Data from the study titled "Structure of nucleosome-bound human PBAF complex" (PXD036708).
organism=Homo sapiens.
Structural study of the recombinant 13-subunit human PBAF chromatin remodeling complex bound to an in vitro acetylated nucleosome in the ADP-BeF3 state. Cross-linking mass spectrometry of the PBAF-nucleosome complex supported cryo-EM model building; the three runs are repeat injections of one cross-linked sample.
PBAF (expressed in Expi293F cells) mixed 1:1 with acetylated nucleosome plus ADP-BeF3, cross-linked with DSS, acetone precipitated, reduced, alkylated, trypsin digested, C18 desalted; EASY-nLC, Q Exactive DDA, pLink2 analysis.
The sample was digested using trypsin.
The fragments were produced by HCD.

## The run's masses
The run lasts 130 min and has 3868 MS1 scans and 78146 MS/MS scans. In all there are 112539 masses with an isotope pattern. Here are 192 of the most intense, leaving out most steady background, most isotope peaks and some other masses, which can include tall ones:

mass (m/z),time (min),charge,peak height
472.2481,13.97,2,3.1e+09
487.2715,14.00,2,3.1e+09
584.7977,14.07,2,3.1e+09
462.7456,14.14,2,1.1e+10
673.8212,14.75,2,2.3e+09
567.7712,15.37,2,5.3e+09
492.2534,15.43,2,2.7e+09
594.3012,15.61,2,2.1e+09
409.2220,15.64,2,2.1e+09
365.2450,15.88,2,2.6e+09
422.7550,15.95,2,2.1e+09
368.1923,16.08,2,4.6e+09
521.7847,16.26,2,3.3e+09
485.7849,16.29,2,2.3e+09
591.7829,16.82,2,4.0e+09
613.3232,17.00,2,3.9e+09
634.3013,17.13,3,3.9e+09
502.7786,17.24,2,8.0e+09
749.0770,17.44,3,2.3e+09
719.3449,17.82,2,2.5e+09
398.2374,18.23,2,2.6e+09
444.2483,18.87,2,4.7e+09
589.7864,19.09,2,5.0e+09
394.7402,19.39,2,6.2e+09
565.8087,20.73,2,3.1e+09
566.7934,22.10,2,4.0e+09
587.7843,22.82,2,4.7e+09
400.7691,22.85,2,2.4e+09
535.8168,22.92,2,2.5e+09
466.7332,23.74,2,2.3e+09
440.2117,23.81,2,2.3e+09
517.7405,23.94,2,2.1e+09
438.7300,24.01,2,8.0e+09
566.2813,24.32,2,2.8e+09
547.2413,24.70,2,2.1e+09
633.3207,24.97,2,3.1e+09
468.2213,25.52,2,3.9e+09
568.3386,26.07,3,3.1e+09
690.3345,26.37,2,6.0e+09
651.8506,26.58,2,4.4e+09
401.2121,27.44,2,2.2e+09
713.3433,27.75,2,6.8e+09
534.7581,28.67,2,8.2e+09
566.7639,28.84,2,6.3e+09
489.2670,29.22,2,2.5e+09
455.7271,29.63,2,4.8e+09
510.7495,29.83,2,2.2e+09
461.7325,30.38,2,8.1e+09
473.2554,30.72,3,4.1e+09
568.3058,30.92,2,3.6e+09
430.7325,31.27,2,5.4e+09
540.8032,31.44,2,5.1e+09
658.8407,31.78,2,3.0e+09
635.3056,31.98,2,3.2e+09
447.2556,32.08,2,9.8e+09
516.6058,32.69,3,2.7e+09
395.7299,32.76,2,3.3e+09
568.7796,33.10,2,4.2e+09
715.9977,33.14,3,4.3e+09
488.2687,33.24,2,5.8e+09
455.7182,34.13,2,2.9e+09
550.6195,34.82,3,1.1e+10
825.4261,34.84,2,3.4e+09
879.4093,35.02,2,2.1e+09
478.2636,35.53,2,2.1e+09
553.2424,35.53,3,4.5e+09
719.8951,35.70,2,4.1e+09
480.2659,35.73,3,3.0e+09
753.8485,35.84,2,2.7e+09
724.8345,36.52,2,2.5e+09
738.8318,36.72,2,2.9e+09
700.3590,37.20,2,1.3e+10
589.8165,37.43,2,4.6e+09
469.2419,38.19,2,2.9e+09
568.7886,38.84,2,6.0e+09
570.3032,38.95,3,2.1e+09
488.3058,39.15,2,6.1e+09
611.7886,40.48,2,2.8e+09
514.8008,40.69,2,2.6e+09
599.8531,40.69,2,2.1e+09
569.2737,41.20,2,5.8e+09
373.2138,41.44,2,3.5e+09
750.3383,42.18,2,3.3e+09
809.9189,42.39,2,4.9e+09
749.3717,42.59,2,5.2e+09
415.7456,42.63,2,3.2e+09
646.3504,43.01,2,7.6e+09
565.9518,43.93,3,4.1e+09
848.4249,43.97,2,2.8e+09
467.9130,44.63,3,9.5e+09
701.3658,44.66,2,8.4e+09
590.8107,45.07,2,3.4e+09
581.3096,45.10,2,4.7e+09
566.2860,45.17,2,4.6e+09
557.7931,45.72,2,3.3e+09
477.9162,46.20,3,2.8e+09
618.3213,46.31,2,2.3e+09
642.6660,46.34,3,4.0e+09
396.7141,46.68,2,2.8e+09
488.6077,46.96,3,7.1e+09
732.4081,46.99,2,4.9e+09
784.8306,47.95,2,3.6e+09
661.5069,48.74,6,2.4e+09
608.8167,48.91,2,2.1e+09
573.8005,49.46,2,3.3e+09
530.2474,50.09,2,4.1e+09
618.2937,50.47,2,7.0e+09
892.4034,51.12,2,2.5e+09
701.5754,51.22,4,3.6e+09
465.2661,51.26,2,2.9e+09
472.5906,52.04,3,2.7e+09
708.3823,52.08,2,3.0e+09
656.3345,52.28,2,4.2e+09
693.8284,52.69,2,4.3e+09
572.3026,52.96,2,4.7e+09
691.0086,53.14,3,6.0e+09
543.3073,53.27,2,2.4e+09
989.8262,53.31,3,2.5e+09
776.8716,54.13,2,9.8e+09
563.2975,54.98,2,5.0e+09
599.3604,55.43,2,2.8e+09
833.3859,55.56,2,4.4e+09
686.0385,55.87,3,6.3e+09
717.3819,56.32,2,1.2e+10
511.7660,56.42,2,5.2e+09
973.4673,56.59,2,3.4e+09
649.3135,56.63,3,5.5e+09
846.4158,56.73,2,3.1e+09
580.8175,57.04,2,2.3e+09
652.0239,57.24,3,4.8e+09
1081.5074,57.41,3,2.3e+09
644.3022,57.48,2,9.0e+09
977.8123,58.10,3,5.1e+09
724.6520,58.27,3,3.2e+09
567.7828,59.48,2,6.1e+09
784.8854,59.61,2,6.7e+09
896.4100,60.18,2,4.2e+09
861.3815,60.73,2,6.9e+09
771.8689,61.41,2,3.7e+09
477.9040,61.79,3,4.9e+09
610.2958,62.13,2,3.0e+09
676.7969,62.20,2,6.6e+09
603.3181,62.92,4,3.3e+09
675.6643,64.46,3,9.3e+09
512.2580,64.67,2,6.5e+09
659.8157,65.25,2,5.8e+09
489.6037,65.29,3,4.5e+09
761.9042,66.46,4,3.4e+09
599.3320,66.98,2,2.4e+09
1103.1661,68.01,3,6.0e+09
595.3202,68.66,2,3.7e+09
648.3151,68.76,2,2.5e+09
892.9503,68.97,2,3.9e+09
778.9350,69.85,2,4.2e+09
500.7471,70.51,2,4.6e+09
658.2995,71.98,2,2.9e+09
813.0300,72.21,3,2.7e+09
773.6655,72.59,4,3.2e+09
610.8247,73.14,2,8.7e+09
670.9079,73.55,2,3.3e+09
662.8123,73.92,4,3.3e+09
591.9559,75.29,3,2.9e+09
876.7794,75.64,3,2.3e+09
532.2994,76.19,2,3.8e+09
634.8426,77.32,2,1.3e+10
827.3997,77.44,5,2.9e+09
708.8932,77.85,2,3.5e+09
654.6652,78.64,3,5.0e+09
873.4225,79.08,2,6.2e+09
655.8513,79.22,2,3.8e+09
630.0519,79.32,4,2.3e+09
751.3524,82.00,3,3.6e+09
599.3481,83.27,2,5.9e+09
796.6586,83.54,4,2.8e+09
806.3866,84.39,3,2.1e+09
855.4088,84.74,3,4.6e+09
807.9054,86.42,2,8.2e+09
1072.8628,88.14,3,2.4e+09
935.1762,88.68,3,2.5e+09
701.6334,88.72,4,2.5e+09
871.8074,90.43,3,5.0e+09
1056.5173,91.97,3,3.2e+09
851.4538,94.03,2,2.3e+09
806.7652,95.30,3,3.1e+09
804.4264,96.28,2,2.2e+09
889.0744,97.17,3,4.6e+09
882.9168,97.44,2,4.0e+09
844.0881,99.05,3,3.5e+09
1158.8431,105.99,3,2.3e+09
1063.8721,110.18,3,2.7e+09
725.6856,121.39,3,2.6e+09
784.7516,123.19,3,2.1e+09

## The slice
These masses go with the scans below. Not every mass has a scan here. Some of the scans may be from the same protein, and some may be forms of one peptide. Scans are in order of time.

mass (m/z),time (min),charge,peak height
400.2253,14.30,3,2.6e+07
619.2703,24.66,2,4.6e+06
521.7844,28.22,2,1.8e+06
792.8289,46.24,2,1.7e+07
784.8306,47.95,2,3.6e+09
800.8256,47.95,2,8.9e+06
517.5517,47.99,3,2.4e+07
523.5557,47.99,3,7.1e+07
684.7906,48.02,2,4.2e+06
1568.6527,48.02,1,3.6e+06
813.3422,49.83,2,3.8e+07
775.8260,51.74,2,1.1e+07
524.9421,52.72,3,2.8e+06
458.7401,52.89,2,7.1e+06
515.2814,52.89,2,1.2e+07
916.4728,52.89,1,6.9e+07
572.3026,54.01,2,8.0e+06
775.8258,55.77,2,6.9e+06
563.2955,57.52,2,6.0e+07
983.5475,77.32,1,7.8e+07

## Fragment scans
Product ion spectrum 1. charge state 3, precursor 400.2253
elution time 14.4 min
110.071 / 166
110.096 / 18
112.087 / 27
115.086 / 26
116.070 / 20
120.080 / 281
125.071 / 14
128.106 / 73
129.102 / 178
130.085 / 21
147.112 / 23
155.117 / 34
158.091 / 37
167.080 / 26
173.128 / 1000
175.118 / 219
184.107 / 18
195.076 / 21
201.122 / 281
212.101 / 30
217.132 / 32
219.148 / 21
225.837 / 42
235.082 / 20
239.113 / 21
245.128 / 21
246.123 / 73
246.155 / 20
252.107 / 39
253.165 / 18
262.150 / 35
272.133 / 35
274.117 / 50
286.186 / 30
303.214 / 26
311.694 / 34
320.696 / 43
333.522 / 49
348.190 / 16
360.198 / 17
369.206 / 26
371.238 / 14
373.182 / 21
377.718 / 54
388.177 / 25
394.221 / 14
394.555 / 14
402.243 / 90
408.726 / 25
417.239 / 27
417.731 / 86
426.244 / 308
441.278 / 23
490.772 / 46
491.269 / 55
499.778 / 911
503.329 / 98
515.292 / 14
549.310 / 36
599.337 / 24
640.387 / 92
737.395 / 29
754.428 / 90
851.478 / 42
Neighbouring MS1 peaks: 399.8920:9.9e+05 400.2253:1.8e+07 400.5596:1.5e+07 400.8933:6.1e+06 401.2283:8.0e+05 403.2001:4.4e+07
Peptide call: TVFPNHTVKR, 0.99
Peaks accounted for: a2 = 173.128, y8^2 = 499.778, y7^2 = 426.244, immonium F = 120.080, b2 = 201.122, y1 = 175.118, immonium H = 110.071, y4 = 503.329, y5 = 640.387, y6 = 754.428, y7-NH3^2 = 417.731, y8-NH3^2 = 491.269, y6^2 = 377.718, y8^3 = 333.522, y8-H2O^2 = 490.772, y5^2 = 320.696, y7 = 851.478, int NH = 252.107, y1-NH3 = 158.091, y9^2 = 549.310, y5-H2O^2 = 311.694, int FP-CO = 217.132, int PN = 212.101, y2-NH3 = 286.186, y6-NH3 = 737.395, y7-H2O^2 = 417.239, immonium R-NH3 = 112.087, y6-NH3^2 = 369.206, y2 = 303.214, int FP = 245.128, int HT = 239.113, int PN-CO = 184.107, b3 = 348.190, precursor-H2O^3 iso1 = 394.555, precursor-H2O^3 = 394.221

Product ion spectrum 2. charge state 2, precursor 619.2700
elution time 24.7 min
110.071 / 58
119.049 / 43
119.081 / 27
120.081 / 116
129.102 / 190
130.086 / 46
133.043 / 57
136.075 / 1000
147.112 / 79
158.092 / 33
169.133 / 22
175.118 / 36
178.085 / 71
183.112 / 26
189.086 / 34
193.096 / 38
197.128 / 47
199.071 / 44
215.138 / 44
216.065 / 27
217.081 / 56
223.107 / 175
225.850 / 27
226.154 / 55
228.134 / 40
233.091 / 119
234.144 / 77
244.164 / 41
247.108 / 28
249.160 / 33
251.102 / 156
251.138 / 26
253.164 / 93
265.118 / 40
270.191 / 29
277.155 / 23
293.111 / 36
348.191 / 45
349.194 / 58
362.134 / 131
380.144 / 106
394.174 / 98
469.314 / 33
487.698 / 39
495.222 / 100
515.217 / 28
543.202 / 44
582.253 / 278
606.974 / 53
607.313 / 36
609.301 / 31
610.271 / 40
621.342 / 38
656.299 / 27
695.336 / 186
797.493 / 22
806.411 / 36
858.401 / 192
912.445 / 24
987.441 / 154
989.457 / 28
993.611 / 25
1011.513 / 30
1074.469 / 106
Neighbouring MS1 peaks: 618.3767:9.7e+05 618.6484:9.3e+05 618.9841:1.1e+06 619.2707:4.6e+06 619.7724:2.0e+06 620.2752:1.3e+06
Peptide call: YSEYLSTC[Carbamidomethyl]SK, 0.99
Peaks accounted for: immonium Y = 136.075, y5 = 582.253, y7 = 858.401, y1-H2O = 129.102, y6 = 695.336, a2 = 223.107, b2 = 251.102, y8 = 987.441, b3-H2O = 362.134, b2-H2O = 233.091, b3 = 380.144, y9 = 1074.469, y4 = 495.222, y3 = 394.174, y1 = 147.112, y2 = 234.144, immonium C(cam) = 133.043, int SE = 217.081, y1-NH3 = 130.086, b4 = 543.202, int SE-H2O = 199.071, int EY-CO = 265.118, precursor-H2O^2 = 610.271, int EY = 293.111, int ST = 189.086, int YL-CO = 249.160, int YL = 277.155

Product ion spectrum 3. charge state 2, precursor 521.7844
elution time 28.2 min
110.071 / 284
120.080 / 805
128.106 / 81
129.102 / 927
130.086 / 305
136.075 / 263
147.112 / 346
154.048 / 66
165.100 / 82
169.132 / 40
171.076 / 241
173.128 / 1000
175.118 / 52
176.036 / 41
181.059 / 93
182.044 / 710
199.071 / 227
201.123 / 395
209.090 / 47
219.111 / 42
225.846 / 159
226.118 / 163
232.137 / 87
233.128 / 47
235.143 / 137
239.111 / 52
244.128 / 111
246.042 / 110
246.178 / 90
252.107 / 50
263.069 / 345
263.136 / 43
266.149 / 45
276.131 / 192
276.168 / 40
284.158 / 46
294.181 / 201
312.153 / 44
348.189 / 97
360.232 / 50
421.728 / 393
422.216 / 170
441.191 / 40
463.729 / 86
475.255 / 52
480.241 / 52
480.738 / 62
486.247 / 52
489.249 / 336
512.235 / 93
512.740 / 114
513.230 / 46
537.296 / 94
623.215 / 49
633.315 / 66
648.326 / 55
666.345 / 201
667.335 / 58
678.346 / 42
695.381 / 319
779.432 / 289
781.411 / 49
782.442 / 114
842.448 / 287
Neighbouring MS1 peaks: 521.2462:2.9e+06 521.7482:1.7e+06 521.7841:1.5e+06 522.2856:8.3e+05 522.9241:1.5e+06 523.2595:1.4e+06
Against scan 1, this peptide measures about 156.10 Da lighter. Recurring here: that scan's b2 and b3. Shifted by that mass, divided by the ion's charge: that scan's y2 to 147.112 (y1 here), y7 to 695.381 (y6 here), y8^2 to 421.728 (y7^2 here).
Peptide call: TVFPNHTVK, 0.98
Peaks accounted for: a2 = 173.128, y1-H2O = 129.102, immonium F = 120.080, b2 = 201.123, y7^2 = 421.728, y1 = 147.112, y6 = 695.381, y1-NH3 = 130.086, y7 = 842.448, immonium H = 110.071, b3 = 348.189, y2 = 246.178

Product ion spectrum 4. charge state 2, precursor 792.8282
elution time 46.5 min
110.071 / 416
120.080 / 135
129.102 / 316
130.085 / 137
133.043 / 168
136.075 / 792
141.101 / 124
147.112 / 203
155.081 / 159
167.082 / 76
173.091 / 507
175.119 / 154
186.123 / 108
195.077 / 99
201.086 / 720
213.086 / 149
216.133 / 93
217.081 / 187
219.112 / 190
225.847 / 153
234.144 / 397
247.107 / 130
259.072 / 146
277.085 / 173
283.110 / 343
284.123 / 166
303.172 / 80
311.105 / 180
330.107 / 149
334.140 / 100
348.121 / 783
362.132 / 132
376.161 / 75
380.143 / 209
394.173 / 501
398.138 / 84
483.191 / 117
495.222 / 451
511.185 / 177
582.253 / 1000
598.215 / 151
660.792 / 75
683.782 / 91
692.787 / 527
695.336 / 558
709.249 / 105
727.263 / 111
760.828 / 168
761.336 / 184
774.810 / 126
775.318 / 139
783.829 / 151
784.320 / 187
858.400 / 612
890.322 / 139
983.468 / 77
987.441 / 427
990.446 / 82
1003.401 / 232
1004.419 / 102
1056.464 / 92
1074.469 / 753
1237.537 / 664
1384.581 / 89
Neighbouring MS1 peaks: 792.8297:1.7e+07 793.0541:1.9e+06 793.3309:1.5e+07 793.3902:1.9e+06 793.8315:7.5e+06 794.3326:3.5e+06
Compared with scan 2, the neutral mass is about 347.12 Da heavier. Recurring here: scan 2's y2, y3, y4, y5, y6, y7, y8 and y9. Shifted by that mass: that scan's b2 to 598.215 (b5 here), b3 to 727.263 (b6 here), b4 to 890.322 (b7 here).
Peptide call: AEM[Oxidation]YSEYLSTC[Carbamidomethyl]SK, 0.99
Peaks accounted for: y5 = 582.253, immonium Y = 136.075, b3 = 348.121, y9 = 1074.469, b2 = 201.086, y10 = 1237.537, y7 = 858.400, y6 = 695.336, y11^2 = 692.787, a2 = 173.091, y3 = 394.173, y4 = 495.222, y8 = 987.441, y2 = 234.144, int M[Oxidation]Y-CO = 283.110, y1-H2O = 129.102, b8 = 1003.401, int YSE = 380.143, y1 = 147.112, int SE = 217.081, precursor-NH3^2 = 784.320, precursor-CH4SO^2 iso1 = 761.336, int M[Oxidation]Y = 311.105, b4 = 511.185, int EM[Oxidation] = 277.085, immonium C(cam) = 133.043, precursor-CH4SO^2 = 760.828, b3-CH4SO = 284.123, b5 = 598.215, precursor-H2O^2 = 783.829, b3-H2O = 330.107, int EM[Oxidation]-H2O = 259.072, b7 = 890.322, y1-NH3 = 130.085, int YSE-H2O = 362.132, a4 = 483.191, b6 = 727.263, b6-H2O = 709.249, y2-H2O = 216.133, y9-H2O = 1056.464, y11-H2O^2 = 683.782, y11 = 1384.581, int M[Oxidation]YS = 398.138, y11-CH4SO^2 = 660.792, y3-H2O = 376.161

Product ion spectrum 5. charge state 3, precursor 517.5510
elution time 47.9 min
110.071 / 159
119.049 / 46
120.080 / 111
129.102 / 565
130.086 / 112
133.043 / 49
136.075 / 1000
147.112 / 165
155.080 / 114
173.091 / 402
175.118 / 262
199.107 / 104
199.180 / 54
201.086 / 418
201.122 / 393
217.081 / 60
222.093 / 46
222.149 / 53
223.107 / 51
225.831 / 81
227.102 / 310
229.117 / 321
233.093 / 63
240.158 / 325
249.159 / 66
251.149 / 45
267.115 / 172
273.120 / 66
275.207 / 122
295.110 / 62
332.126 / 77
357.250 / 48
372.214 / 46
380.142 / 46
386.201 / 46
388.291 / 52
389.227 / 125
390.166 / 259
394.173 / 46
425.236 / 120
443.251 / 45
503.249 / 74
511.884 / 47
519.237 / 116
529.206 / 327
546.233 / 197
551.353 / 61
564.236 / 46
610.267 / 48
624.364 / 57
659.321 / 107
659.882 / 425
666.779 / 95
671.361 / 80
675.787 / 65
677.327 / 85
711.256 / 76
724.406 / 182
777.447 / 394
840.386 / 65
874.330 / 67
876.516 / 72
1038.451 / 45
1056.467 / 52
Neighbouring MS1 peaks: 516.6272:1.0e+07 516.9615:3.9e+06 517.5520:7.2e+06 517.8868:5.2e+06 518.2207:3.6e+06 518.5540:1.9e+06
Peptide call: AEMYSEYLST[Dehydrated]C[Carbamidomethyl]SK, 0.45 / AEMYSEYLS[Dehydrated]TC[Carbamidomethyl]SK, 0.40
Localization is not certain.
Peaks accounted for (first sequence): immonium Y = 136.075, y1-H2O = 129.102, b2 = 201.086, a2 = 173.091, y5-H2O = 546.233, y1 = 147.112, y1-NH3 = 130.086, y6-H2O = 659.321, y11-H2O^2 = 666.779, y6 = 677.327, b3 = 332.126, b6 = 711.256, b7 = 874.330, y11^2 = 675.787, y7 = 840.386, y9 = 1056.467, immonium C(cam) = 133.043, y10^2 = 610.267, precursor-NH3^3 = 511.884, y5 = 564.236, y3 = 394.173, int YSE = 380.142, y9-H2O = 1038.451

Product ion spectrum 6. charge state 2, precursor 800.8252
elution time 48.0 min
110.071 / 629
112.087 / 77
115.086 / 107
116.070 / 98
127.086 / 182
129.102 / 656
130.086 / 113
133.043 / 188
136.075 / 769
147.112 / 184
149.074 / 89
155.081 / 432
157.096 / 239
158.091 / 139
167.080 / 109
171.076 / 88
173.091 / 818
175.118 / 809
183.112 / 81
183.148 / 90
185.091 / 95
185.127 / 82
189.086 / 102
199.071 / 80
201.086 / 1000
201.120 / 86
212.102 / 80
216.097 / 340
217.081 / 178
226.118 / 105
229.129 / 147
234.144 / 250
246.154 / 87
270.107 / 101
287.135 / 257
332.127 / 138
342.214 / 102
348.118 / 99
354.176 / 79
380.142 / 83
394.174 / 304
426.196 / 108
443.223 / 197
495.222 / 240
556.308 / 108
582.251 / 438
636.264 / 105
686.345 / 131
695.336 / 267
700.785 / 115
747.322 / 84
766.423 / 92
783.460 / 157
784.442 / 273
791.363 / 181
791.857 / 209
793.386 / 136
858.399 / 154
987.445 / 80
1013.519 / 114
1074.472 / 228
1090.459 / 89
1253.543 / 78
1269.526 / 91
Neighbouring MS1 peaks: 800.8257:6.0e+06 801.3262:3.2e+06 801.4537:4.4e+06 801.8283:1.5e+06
Peptide call: no peptide assigned

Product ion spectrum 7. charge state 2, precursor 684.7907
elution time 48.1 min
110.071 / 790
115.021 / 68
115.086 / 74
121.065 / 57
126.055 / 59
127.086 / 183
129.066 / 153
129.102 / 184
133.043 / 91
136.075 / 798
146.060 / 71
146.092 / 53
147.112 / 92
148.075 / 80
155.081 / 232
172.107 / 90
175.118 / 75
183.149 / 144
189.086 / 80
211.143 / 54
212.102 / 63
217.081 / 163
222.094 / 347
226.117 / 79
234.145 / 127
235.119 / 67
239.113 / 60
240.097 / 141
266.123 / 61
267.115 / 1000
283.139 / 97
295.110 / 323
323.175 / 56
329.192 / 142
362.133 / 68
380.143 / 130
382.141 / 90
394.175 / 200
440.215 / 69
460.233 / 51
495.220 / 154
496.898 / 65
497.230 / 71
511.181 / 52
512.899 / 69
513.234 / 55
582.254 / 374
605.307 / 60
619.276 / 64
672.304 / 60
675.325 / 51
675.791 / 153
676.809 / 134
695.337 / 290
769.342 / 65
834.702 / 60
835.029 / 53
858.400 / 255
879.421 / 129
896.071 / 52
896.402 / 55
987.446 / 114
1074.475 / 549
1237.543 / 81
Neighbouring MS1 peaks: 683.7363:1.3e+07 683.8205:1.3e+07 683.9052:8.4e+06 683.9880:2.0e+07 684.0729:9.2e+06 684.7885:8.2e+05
Against scan 2, this peptide measures about 131.04 Da heavier. The peaks in common include scan 2's y2, y3, y4, y5, y6, y7, y8 and y9. Moved by the same mass: that scan's b2 to 382.141 (b3 here), b3 to 511.181 (b4 here).
Peptide call: MYSEYLSTC[Carbamidomethyl]SK, 0.99
Peaks accounted for: a2 = 267.115, immonium Y = 136.075, y9 = 1074.475, y5 = 582.254, b2 = 295.110, y6 = 695.337, y7 = 858.400, y3 = 394.175, y1-H2O = 129.102, int SE = 217.081, y4 = 495.220, precursor-H2O^2 = 675.791, int YSE = 380.143, y2 = 234.145, y8 = 987.446, y1 = 147.112, immonium C(cam) = 133.043, b3 = 382.141, y10 = 1237.543, int ST = 189.086, int YSE-H2O = 362.133, y10^2 = 619.276, b4 = 511.181

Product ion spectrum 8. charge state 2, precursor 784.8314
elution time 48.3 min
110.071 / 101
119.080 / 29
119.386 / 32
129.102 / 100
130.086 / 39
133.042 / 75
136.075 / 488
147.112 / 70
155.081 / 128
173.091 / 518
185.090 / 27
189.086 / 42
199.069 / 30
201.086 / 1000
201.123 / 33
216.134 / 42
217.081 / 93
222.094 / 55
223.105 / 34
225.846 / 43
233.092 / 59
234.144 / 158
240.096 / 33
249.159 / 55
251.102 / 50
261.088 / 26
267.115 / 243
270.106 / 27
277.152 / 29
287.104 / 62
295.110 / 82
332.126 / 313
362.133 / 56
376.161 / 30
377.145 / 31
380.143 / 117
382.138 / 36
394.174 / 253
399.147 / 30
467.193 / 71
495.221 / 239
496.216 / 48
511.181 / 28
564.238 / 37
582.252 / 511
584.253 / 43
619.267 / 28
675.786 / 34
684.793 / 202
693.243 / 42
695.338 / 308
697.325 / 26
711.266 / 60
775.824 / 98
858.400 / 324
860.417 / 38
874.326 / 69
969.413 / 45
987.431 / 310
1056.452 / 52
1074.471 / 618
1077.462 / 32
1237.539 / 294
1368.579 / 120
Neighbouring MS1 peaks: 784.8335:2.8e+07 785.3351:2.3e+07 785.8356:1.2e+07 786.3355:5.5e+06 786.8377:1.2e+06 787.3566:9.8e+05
Against scan 4, this peptide measures about 15.99 Da lighter. The peaks in common include scan 4's y2, y3, y4, y5, y6, y7, y9 and y10. Moved by the same mass, divided by the ion's charge: scan 4's b3 to 332.126, b6 to 711.266, b7 to 874.326, y11 to 1368.579, y11^2 to 684.793.
Peptide call: AEMYSEYLSTC[Carbamidomethyl]SK, 0.99
Peaks accounted for: b2 = 201.086, y9 = 1074.471, a2 = 173.091, y5 = 582.252, immonium Y = 136.075, y7 = 858.400, b3 = 332.126, y6 = 695.338, y10 = 1237.539, y3 = 394.174, int MY-CO = 267.115, y4 = 495.221, y11^2 = 684.793, y2 = 234.144, y11 = 1368.579, int YSE = 380.143, y1-H2O = 129.102, precursor-H2O^2 = 775.824, int SE = 217.081, int MY = 295.110, immonium C(cam) = 133.042, y1 = 147.112, b7 = 874.326, b6 = 711.266, int YS-H2O = 233.092, int YSE-H2O = 362.133, int YL-CO = 249.159, int YS = 251.102, y2-H2O = 216.134, int ST = 189.086, y1-NH3 = 130.086, y5-H2O = 564.238, int YS-CO = 223.105, y11-H2O^2 = 675.786, int LS = 201.123, y3-NH3 = 377.145, y3-H2O = 376.161, int SE-H2O = 199.069, int YL = 277.152, y10^2 = 619.267, int EMYS = 511.181, int EM = 261.088

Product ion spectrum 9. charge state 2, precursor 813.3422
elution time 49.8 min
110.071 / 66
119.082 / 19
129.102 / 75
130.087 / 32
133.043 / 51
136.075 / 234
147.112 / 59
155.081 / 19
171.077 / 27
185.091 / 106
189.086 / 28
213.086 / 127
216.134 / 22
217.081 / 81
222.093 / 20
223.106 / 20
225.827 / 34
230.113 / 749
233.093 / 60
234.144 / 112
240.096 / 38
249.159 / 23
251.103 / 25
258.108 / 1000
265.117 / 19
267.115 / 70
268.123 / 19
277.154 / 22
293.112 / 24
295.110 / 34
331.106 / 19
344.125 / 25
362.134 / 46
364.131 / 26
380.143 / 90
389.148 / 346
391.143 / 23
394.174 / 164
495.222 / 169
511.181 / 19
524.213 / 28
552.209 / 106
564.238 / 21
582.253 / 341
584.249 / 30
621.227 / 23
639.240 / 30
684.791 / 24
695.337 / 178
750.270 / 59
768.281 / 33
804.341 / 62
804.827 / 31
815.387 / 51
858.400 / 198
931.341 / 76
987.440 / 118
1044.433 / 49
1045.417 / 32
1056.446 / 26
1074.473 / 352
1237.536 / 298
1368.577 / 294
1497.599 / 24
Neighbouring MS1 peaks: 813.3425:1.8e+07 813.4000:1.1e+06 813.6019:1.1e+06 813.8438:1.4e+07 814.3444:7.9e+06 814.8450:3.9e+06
Relative to scan 8, this peptide measures about 57.02 Da heavier. The peaks in common include that scan's y4, y5, y6, y7, y9, y10, y11 and y11^2. Shifted by that mass: that scan's b2 to 258.108, b3 to 389.148, b6 to 768.281, b7 to 931.341.
Peptide call: [Carbamidomethyl]-AEMYSEYLSTC[Carbamidomethyl]SK, 0.60 / AE[Carbamidomethyl]MYSEYLSTC[Carbamidomethyl]SK, 0.10
Localization is not certain.
Peaks accounted for (first sequence): b2 = 258.108, a2 = 230.113, y9 = 1074.473, b3 = 389.148, y5 = 582.253, y10 = 1237.536, y11 = 1368.577, immonium Y = 136.075, y7 = 858.400, y6 = 695.337, y4 = 495.222, y3 = 394.174, y8 = 987.440, y2 = 234.144, b4 = 552.209, int YSE = 380.143, int SE = 217.081, b7 = 931.341, y1-H2O = 129.102, int MY-CO = 267.115, precursor-H2O^2 = 804.341, int YS-H2O = 233.093, y1 = 147.112, b6-H2O = 750.270, immonium C(cam) = 133.043, b8 = 1044.433, int YSE-H2O = 362.134, b2-H2O = 240.096, int MY = 295.110, b6 = 768.281, y1-NH3 = 130.087, precursor-NH3^2 = 804.827, b5 = 639.240, a4 = 524.213, int ST = 189.086, int ST-H2O = 171.077, int YS = 251.103, int EY = 293.112, y11^2 = 684.791, int YL-CO = 249.159, b5-H2O = 621.227, y2-H2O = 216.134, int YL = 277.154, y5-H2O = 564.238, int YS-CO = 223.106, int EY-CO = 265.117, int EMYS = 511.181

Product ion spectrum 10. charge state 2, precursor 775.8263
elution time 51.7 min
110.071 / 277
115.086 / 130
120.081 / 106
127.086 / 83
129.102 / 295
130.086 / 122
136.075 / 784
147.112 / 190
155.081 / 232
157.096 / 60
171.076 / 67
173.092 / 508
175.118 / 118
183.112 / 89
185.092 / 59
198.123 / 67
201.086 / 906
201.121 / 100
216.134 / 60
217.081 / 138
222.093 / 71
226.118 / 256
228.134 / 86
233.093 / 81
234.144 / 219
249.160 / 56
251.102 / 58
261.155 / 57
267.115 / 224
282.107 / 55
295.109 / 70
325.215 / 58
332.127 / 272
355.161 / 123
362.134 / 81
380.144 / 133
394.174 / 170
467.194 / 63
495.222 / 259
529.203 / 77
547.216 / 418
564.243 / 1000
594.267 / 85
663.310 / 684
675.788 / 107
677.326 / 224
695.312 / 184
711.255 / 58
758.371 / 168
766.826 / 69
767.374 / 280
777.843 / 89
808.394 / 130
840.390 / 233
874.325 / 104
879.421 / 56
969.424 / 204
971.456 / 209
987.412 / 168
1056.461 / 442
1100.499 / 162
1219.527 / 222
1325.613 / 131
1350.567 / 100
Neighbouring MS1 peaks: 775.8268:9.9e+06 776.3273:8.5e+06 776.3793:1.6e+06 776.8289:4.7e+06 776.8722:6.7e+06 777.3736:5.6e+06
Relative to scan 8, this peptide measures about 18.01 Da lighter. Recurring here: scan 8's b2, b3, b7, y1, y2, y3 and y4. Moved by the same mass: scan 8's y5 to 564.243, y6 to 677.326, y7 to 840.390, y9 to 1056.461, y10 to 1219.527.
Peptide call: AEMYSEYLS[Dehydrated]TC[Carbamidomethyl]SK, 0.90
Peaks accounted for: y5 = 564.243, b2 = 201.086, immonium Y = 136.075, a2 = 173.092, y9 = 1056.461, y5-NH3 = 547.216, y1-H2O = 129.102, b3 = 332.127, y4 = 495.222, y7 = 840.390, y6 = 677.326, int MY-CO = 267.115, y10 = 1219.527, y2 = 234.144, y8 = 969.424, y1 = 147.112, y3 = 394.174, b8 = 987.412, int SE = 217.081, int YSE = 380.144, y1-NH3 = 130.086, y11^2 = 675.788, b7 = 874.325, y11 = 1350.567, int LS[Dehydrated] = 183.112, int YS-H2O = 233.093, int YSE-H2O = 362.134, int MY = 295.109, precursor-H2O^2 = 766.826, int S[Dehydrated]T = 171.076, y2-H2O = 216.134, int YS = 251.102

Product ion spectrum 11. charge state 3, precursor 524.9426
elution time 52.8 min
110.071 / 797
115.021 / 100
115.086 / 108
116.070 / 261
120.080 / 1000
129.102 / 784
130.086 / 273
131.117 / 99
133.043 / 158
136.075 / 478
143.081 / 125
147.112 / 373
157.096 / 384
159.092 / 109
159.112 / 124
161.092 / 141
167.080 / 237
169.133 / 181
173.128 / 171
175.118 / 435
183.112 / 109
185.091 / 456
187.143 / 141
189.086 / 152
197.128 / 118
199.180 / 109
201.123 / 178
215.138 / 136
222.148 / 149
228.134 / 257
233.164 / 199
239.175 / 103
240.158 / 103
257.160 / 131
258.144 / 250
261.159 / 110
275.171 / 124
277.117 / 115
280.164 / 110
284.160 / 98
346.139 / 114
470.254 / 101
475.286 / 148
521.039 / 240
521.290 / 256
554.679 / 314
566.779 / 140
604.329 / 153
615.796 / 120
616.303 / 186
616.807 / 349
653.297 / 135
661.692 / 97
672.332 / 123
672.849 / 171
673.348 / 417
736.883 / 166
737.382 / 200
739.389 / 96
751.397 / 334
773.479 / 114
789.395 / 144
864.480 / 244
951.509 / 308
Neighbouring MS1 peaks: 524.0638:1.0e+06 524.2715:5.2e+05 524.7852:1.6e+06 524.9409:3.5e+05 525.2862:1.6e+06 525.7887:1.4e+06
Peptide call: GGILTSTGFYKC[Carbamidomethyl]LR, 0.90
Peaks accounted for: immonium F = 120.080, immonium Y = 136.075, y1 = 175.118, y11^2 = 673.348, y10^2 = 616.807, b3 = 228.134, immonium C(cam) = 133.043, y5 = 739.389

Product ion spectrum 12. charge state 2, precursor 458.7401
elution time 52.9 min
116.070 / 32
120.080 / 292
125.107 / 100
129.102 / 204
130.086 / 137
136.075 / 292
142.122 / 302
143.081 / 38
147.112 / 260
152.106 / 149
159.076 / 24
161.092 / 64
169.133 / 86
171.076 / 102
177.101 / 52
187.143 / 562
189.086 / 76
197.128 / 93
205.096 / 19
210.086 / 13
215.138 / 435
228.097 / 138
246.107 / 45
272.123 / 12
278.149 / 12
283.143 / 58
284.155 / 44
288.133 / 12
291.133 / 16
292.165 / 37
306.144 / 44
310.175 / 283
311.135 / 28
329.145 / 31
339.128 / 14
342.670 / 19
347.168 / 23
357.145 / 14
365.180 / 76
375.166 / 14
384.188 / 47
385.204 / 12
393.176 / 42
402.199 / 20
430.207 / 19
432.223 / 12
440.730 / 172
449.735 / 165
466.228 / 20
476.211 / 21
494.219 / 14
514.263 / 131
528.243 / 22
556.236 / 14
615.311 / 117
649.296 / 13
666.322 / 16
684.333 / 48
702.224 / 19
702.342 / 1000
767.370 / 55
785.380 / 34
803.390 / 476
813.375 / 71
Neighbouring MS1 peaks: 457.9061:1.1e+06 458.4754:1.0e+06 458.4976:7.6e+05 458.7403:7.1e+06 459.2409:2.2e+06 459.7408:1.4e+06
Peptide call: LTSTGFYK, 0.99
Peaks accounted for: y6 = 702.342, a2 = 187.143, y7 = 803.390, b2 = 215.138, immonium F = 120.080, immonium Y = 136.075, y2 = 310.175, y1 = 147.112, y1-H2O = 129.102, precursor-H2O^2 = 449.735, int STG-H2O = 228.097, y1-NH3 = 130.086, y4 = 514.263, y5 = 615.311, int TS-H2O = 171.076, b2-H2O = 197.128, int TS = 189.086, int TS-CO = 161.092, int GF-CO = 177.101, y6-H2O = 684.333, int STG = 246.107, int TGF = 306.144, int STGF = 393.176, y2-H2O = 292.165, y7-H2O = 785.380, int TG = 159.076, y7^2 = 402.199, int GF = 205.096, y6-H2O^2 = 342.670, int TGF-H2O = 288.133, b4-H2O = 385.204

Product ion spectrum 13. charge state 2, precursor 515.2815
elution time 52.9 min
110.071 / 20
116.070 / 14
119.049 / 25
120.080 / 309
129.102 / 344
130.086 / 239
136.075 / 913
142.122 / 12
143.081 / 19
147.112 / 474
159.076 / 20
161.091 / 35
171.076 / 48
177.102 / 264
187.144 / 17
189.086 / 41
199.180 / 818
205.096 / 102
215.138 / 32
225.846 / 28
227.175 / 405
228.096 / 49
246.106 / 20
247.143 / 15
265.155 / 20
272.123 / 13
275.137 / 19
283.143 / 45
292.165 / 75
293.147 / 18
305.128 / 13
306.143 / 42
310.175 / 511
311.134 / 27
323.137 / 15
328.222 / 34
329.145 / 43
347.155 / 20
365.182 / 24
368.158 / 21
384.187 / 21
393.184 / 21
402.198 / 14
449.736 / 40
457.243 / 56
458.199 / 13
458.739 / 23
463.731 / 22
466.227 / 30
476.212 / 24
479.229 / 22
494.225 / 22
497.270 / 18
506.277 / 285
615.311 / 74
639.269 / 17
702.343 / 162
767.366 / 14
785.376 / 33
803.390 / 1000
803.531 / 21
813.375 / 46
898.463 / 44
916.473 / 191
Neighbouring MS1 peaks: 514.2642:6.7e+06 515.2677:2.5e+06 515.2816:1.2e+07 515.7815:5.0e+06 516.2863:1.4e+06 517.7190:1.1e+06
Against scan 12, this peptide measures about 113.08 Da heavier. The two peak together, so the shorter may have broken off the longer in the ion source. Shared peaks include scan 12's y1, y2, y5, y6, y7 and y7^2. Moved by the same mass: scan 12's b2 to 328.222 (b3 here).
Peptide call: ILTSTGFYK, 0.99
Peaks accounted for: y7 = 803.390, immonium Y = 136.075, a2 = 199.180, y2 = 310.175, y1 = 147.112, b2 = 227.175, y1-H2O = 129.102, immonium F = 120.080, precursor-H2O^2 = 506.277, int GF-CO = 177.102, y1-NH3 = 130.086, y8 = 916.473, y6 = 702.343, int GF = 205.096, y2-H2O = 292.165, y5 = 615.311, y3 = 457.243, int STG-H2O = 228.096, int TS-H2O = 171.076, y8-H2O = 898.463, int TGF = 306.143, int TS = 189.086, y8-H2O^2 = 449.736, int TS-CO = 161.091, b3 = 328.222, y7-H2O = 785.376, int LT = 215.138, y8^2 = 458.739, int GFY = 368.158, int STG = 246.106, int TSTG = 347.155, int TG = 159.076, y2-NH3 = 293.147, int LT-CO = 187.144, y7^2 = 402.198

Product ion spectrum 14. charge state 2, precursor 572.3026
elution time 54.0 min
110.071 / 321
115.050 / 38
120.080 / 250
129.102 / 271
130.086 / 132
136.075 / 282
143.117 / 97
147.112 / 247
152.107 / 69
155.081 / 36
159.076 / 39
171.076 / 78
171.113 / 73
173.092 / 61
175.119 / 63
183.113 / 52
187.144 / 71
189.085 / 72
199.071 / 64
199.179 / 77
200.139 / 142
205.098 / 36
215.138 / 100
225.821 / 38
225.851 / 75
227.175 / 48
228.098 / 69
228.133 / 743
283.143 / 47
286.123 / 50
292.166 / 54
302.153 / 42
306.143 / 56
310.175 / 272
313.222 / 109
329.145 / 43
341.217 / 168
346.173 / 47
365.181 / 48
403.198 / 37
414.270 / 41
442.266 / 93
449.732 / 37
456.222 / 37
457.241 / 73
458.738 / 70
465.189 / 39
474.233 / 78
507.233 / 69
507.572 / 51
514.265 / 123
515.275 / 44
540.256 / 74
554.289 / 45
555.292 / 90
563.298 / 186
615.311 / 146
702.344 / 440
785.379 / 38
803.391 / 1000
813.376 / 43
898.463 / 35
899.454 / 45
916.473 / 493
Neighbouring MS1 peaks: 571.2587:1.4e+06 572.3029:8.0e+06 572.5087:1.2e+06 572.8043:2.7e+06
Compared with scan 13, this peptide measures about 114.04 Da heavier. The peaks in common include that scan's y1, y2, y3, y5, y6, y7, y8 and y8^2. Moved by the same mass: that scan's b2 to 341.217 (b4 here), b3 to 442.266 (b5 here).
Peptide call: GGILTSTGFYK, 0.99
Peaks accounted for: y7 = 803.391, b3 = 228.133, y8 = 916.473, y6 = 702.344, immonium Y = 136.075, y2 = 310.175, y1-H2O = 129.102, immonium F = 120.080, y1 = 147.112, precursor-H2O^2 = 563.298, b4 = 341.217, y5 = 615.311, a3 = 200.139, y1-NH3 = 130.086, y4 = 514.265, a4 = 313.222, int LT = 215.138, int GI-CO = 143.117, b5 = 442.266, int TS-H2O = 171.076, int IL-CO = 199.179, int GI = 171.113, y3 = 457.241, int TS = 189.085, int LT-CO = 187.144, y8^2 = 458.738, int TGF = 306.143, y2-H2O = 292.166, int IL = 227.175, y8-NH3 = 899.454, a5 = 414.270, int TG = 159.076, y7-H2O = 785.379, b2 = 115.050, y8-H2O^2 = 449.732, int GF = 205.098, y8-H2O = 898.463

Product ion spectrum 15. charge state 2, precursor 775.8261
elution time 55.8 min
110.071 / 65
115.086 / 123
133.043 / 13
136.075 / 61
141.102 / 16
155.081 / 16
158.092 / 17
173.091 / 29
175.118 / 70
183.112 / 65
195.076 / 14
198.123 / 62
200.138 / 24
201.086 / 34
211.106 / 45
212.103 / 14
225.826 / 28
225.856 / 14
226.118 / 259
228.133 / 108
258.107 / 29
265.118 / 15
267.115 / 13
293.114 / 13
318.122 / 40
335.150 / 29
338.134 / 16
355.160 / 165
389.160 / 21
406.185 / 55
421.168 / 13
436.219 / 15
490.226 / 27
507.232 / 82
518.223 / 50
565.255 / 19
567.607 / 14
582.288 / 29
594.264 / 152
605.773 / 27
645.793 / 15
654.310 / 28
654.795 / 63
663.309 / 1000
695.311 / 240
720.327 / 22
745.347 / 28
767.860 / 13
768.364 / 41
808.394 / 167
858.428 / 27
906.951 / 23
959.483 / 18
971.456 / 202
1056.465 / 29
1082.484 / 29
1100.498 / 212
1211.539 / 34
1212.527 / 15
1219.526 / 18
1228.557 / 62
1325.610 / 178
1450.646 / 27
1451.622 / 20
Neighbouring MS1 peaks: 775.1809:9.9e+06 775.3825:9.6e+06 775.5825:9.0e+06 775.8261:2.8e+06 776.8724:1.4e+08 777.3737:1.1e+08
Peptide call: unknown

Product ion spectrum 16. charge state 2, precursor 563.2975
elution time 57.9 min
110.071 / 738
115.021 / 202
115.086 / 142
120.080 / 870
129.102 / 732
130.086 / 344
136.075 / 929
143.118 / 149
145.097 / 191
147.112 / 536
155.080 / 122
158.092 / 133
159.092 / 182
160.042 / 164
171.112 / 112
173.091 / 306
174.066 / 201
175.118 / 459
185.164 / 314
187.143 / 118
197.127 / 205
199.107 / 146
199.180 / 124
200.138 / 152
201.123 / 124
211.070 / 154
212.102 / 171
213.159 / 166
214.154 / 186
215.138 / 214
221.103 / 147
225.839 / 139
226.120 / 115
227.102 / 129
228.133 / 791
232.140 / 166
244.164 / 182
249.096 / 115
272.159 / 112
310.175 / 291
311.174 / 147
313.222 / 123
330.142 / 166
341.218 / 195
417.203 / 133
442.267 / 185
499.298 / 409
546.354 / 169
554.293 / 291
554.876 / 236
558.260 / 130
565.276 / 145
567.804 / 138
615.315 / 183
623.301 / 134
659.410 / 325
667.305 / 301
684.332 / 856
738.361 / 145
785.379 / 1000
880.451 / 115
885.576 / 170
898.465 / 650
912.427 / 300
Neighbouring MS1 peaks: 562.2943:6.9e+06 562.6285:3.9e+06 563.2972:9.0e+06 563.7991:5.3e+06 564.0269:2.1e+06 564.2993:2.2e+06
Relative to scan 14, this peptide measures about 18.01 Da lighter. The peaks in common include scan 14's b3, b4, b5, y1, y2 and y5. Shifted by that mass: scan 14's y6 to 684.332, y7 to 785.379, y8 to 898.465.
Peptide call: GGILTS[Dehydrated]TGFYK, 0.80 / GGILTST[Dehydrated]GFYK, 0.10
Localization is not certain.
Peaks accounted for (first sequence): y7 = 785.379, immonium Y = 136.075, immonium F = 120.080, y6 = 684.332, b3 = 228.133, y1-H2O = 129.102, y8 = 898.465, y1 = 147.112, y1-NH3 = 130.086, y6-NH3 = 667.305, y2 = 310.175, precursor-H2O^2 = 554.293, int LT = 215.138, int LT-H2O = 197.127, b4 = 341.218, b5 = 442.267, y5 = 615.315, a3 = 200.138, int GI-CO = 143.118, a4 = 313.222, int LT-CO = 187.143, y8-H2O = 880.451, int GI = 171.112

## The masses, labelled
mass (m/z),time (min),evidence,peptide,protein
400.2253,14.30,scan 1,TVFPNHTVKR,ARID2
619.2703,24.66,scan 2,YSEYLSTC[Carbamidomethyl]SK,ARID2
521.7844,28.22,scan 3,TVFPNHTVK,ARID2
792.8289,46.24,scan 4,AEM[Oxidation]YSEYLSTC[Carbamidomethyl]SK,ARID2
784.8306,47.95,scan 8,AEMYSEYLSTC[Carbamidomethyl]SK,ARID2
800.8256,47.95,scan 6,unknown,-
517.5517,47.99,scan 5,AEMYSEYLST[Dehydrated]C[Carbamidomethyl]SK (site uncertain),ARID2
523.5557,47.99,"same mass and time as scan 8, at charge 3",AEMYSEYLSTC[Carbamidomethyl]SK,ARID2
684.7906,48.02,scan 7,MYSEYLSTC[Carbamidomethyl]SK,ARID2
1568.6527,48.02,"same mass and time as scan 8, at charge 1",AEMYSEYLSTC[Carbamidomethyl]SK,ARID2
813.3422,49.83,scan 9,[Carbamidomethyl]-AEMYSEYLSTC[Carbamidomethyl]SK (uncertain),"ARID2, if the peptide is right"
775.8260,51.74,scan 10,AEMYSEYLS[Dehydrated]TC[Carbamidomethyl]SK,ARID2
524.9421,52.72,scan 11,GGILTSTGFYKC[Carbamidomethyl]LR,ARID2
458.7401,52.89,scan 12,LTSTGFYK,ARID2
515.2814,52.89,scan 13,ILTSTGFYK,ARID2
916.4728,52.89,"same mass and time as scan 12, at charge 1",LTSTGFYK,ARID2
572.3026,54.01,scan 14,GGILTSTGFYK,ARID2
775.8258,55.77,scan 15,unknown,-
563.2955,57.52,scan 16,GGILTS[Dehydrated]TGFYK (site uncertain),ARID2
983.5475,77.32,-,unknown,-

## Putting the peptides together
- Scans 1, 2, 3, 4, 5, 7, 8, 10, 11, 12, 13, 14 and 16: 9 peptides of AT-rich interactive domain-containing protein 2 (ARID2, Q68CP9). These scans cover residues 543-555 and 559-582 of its 1835 residues. Scan 9 may belong here too.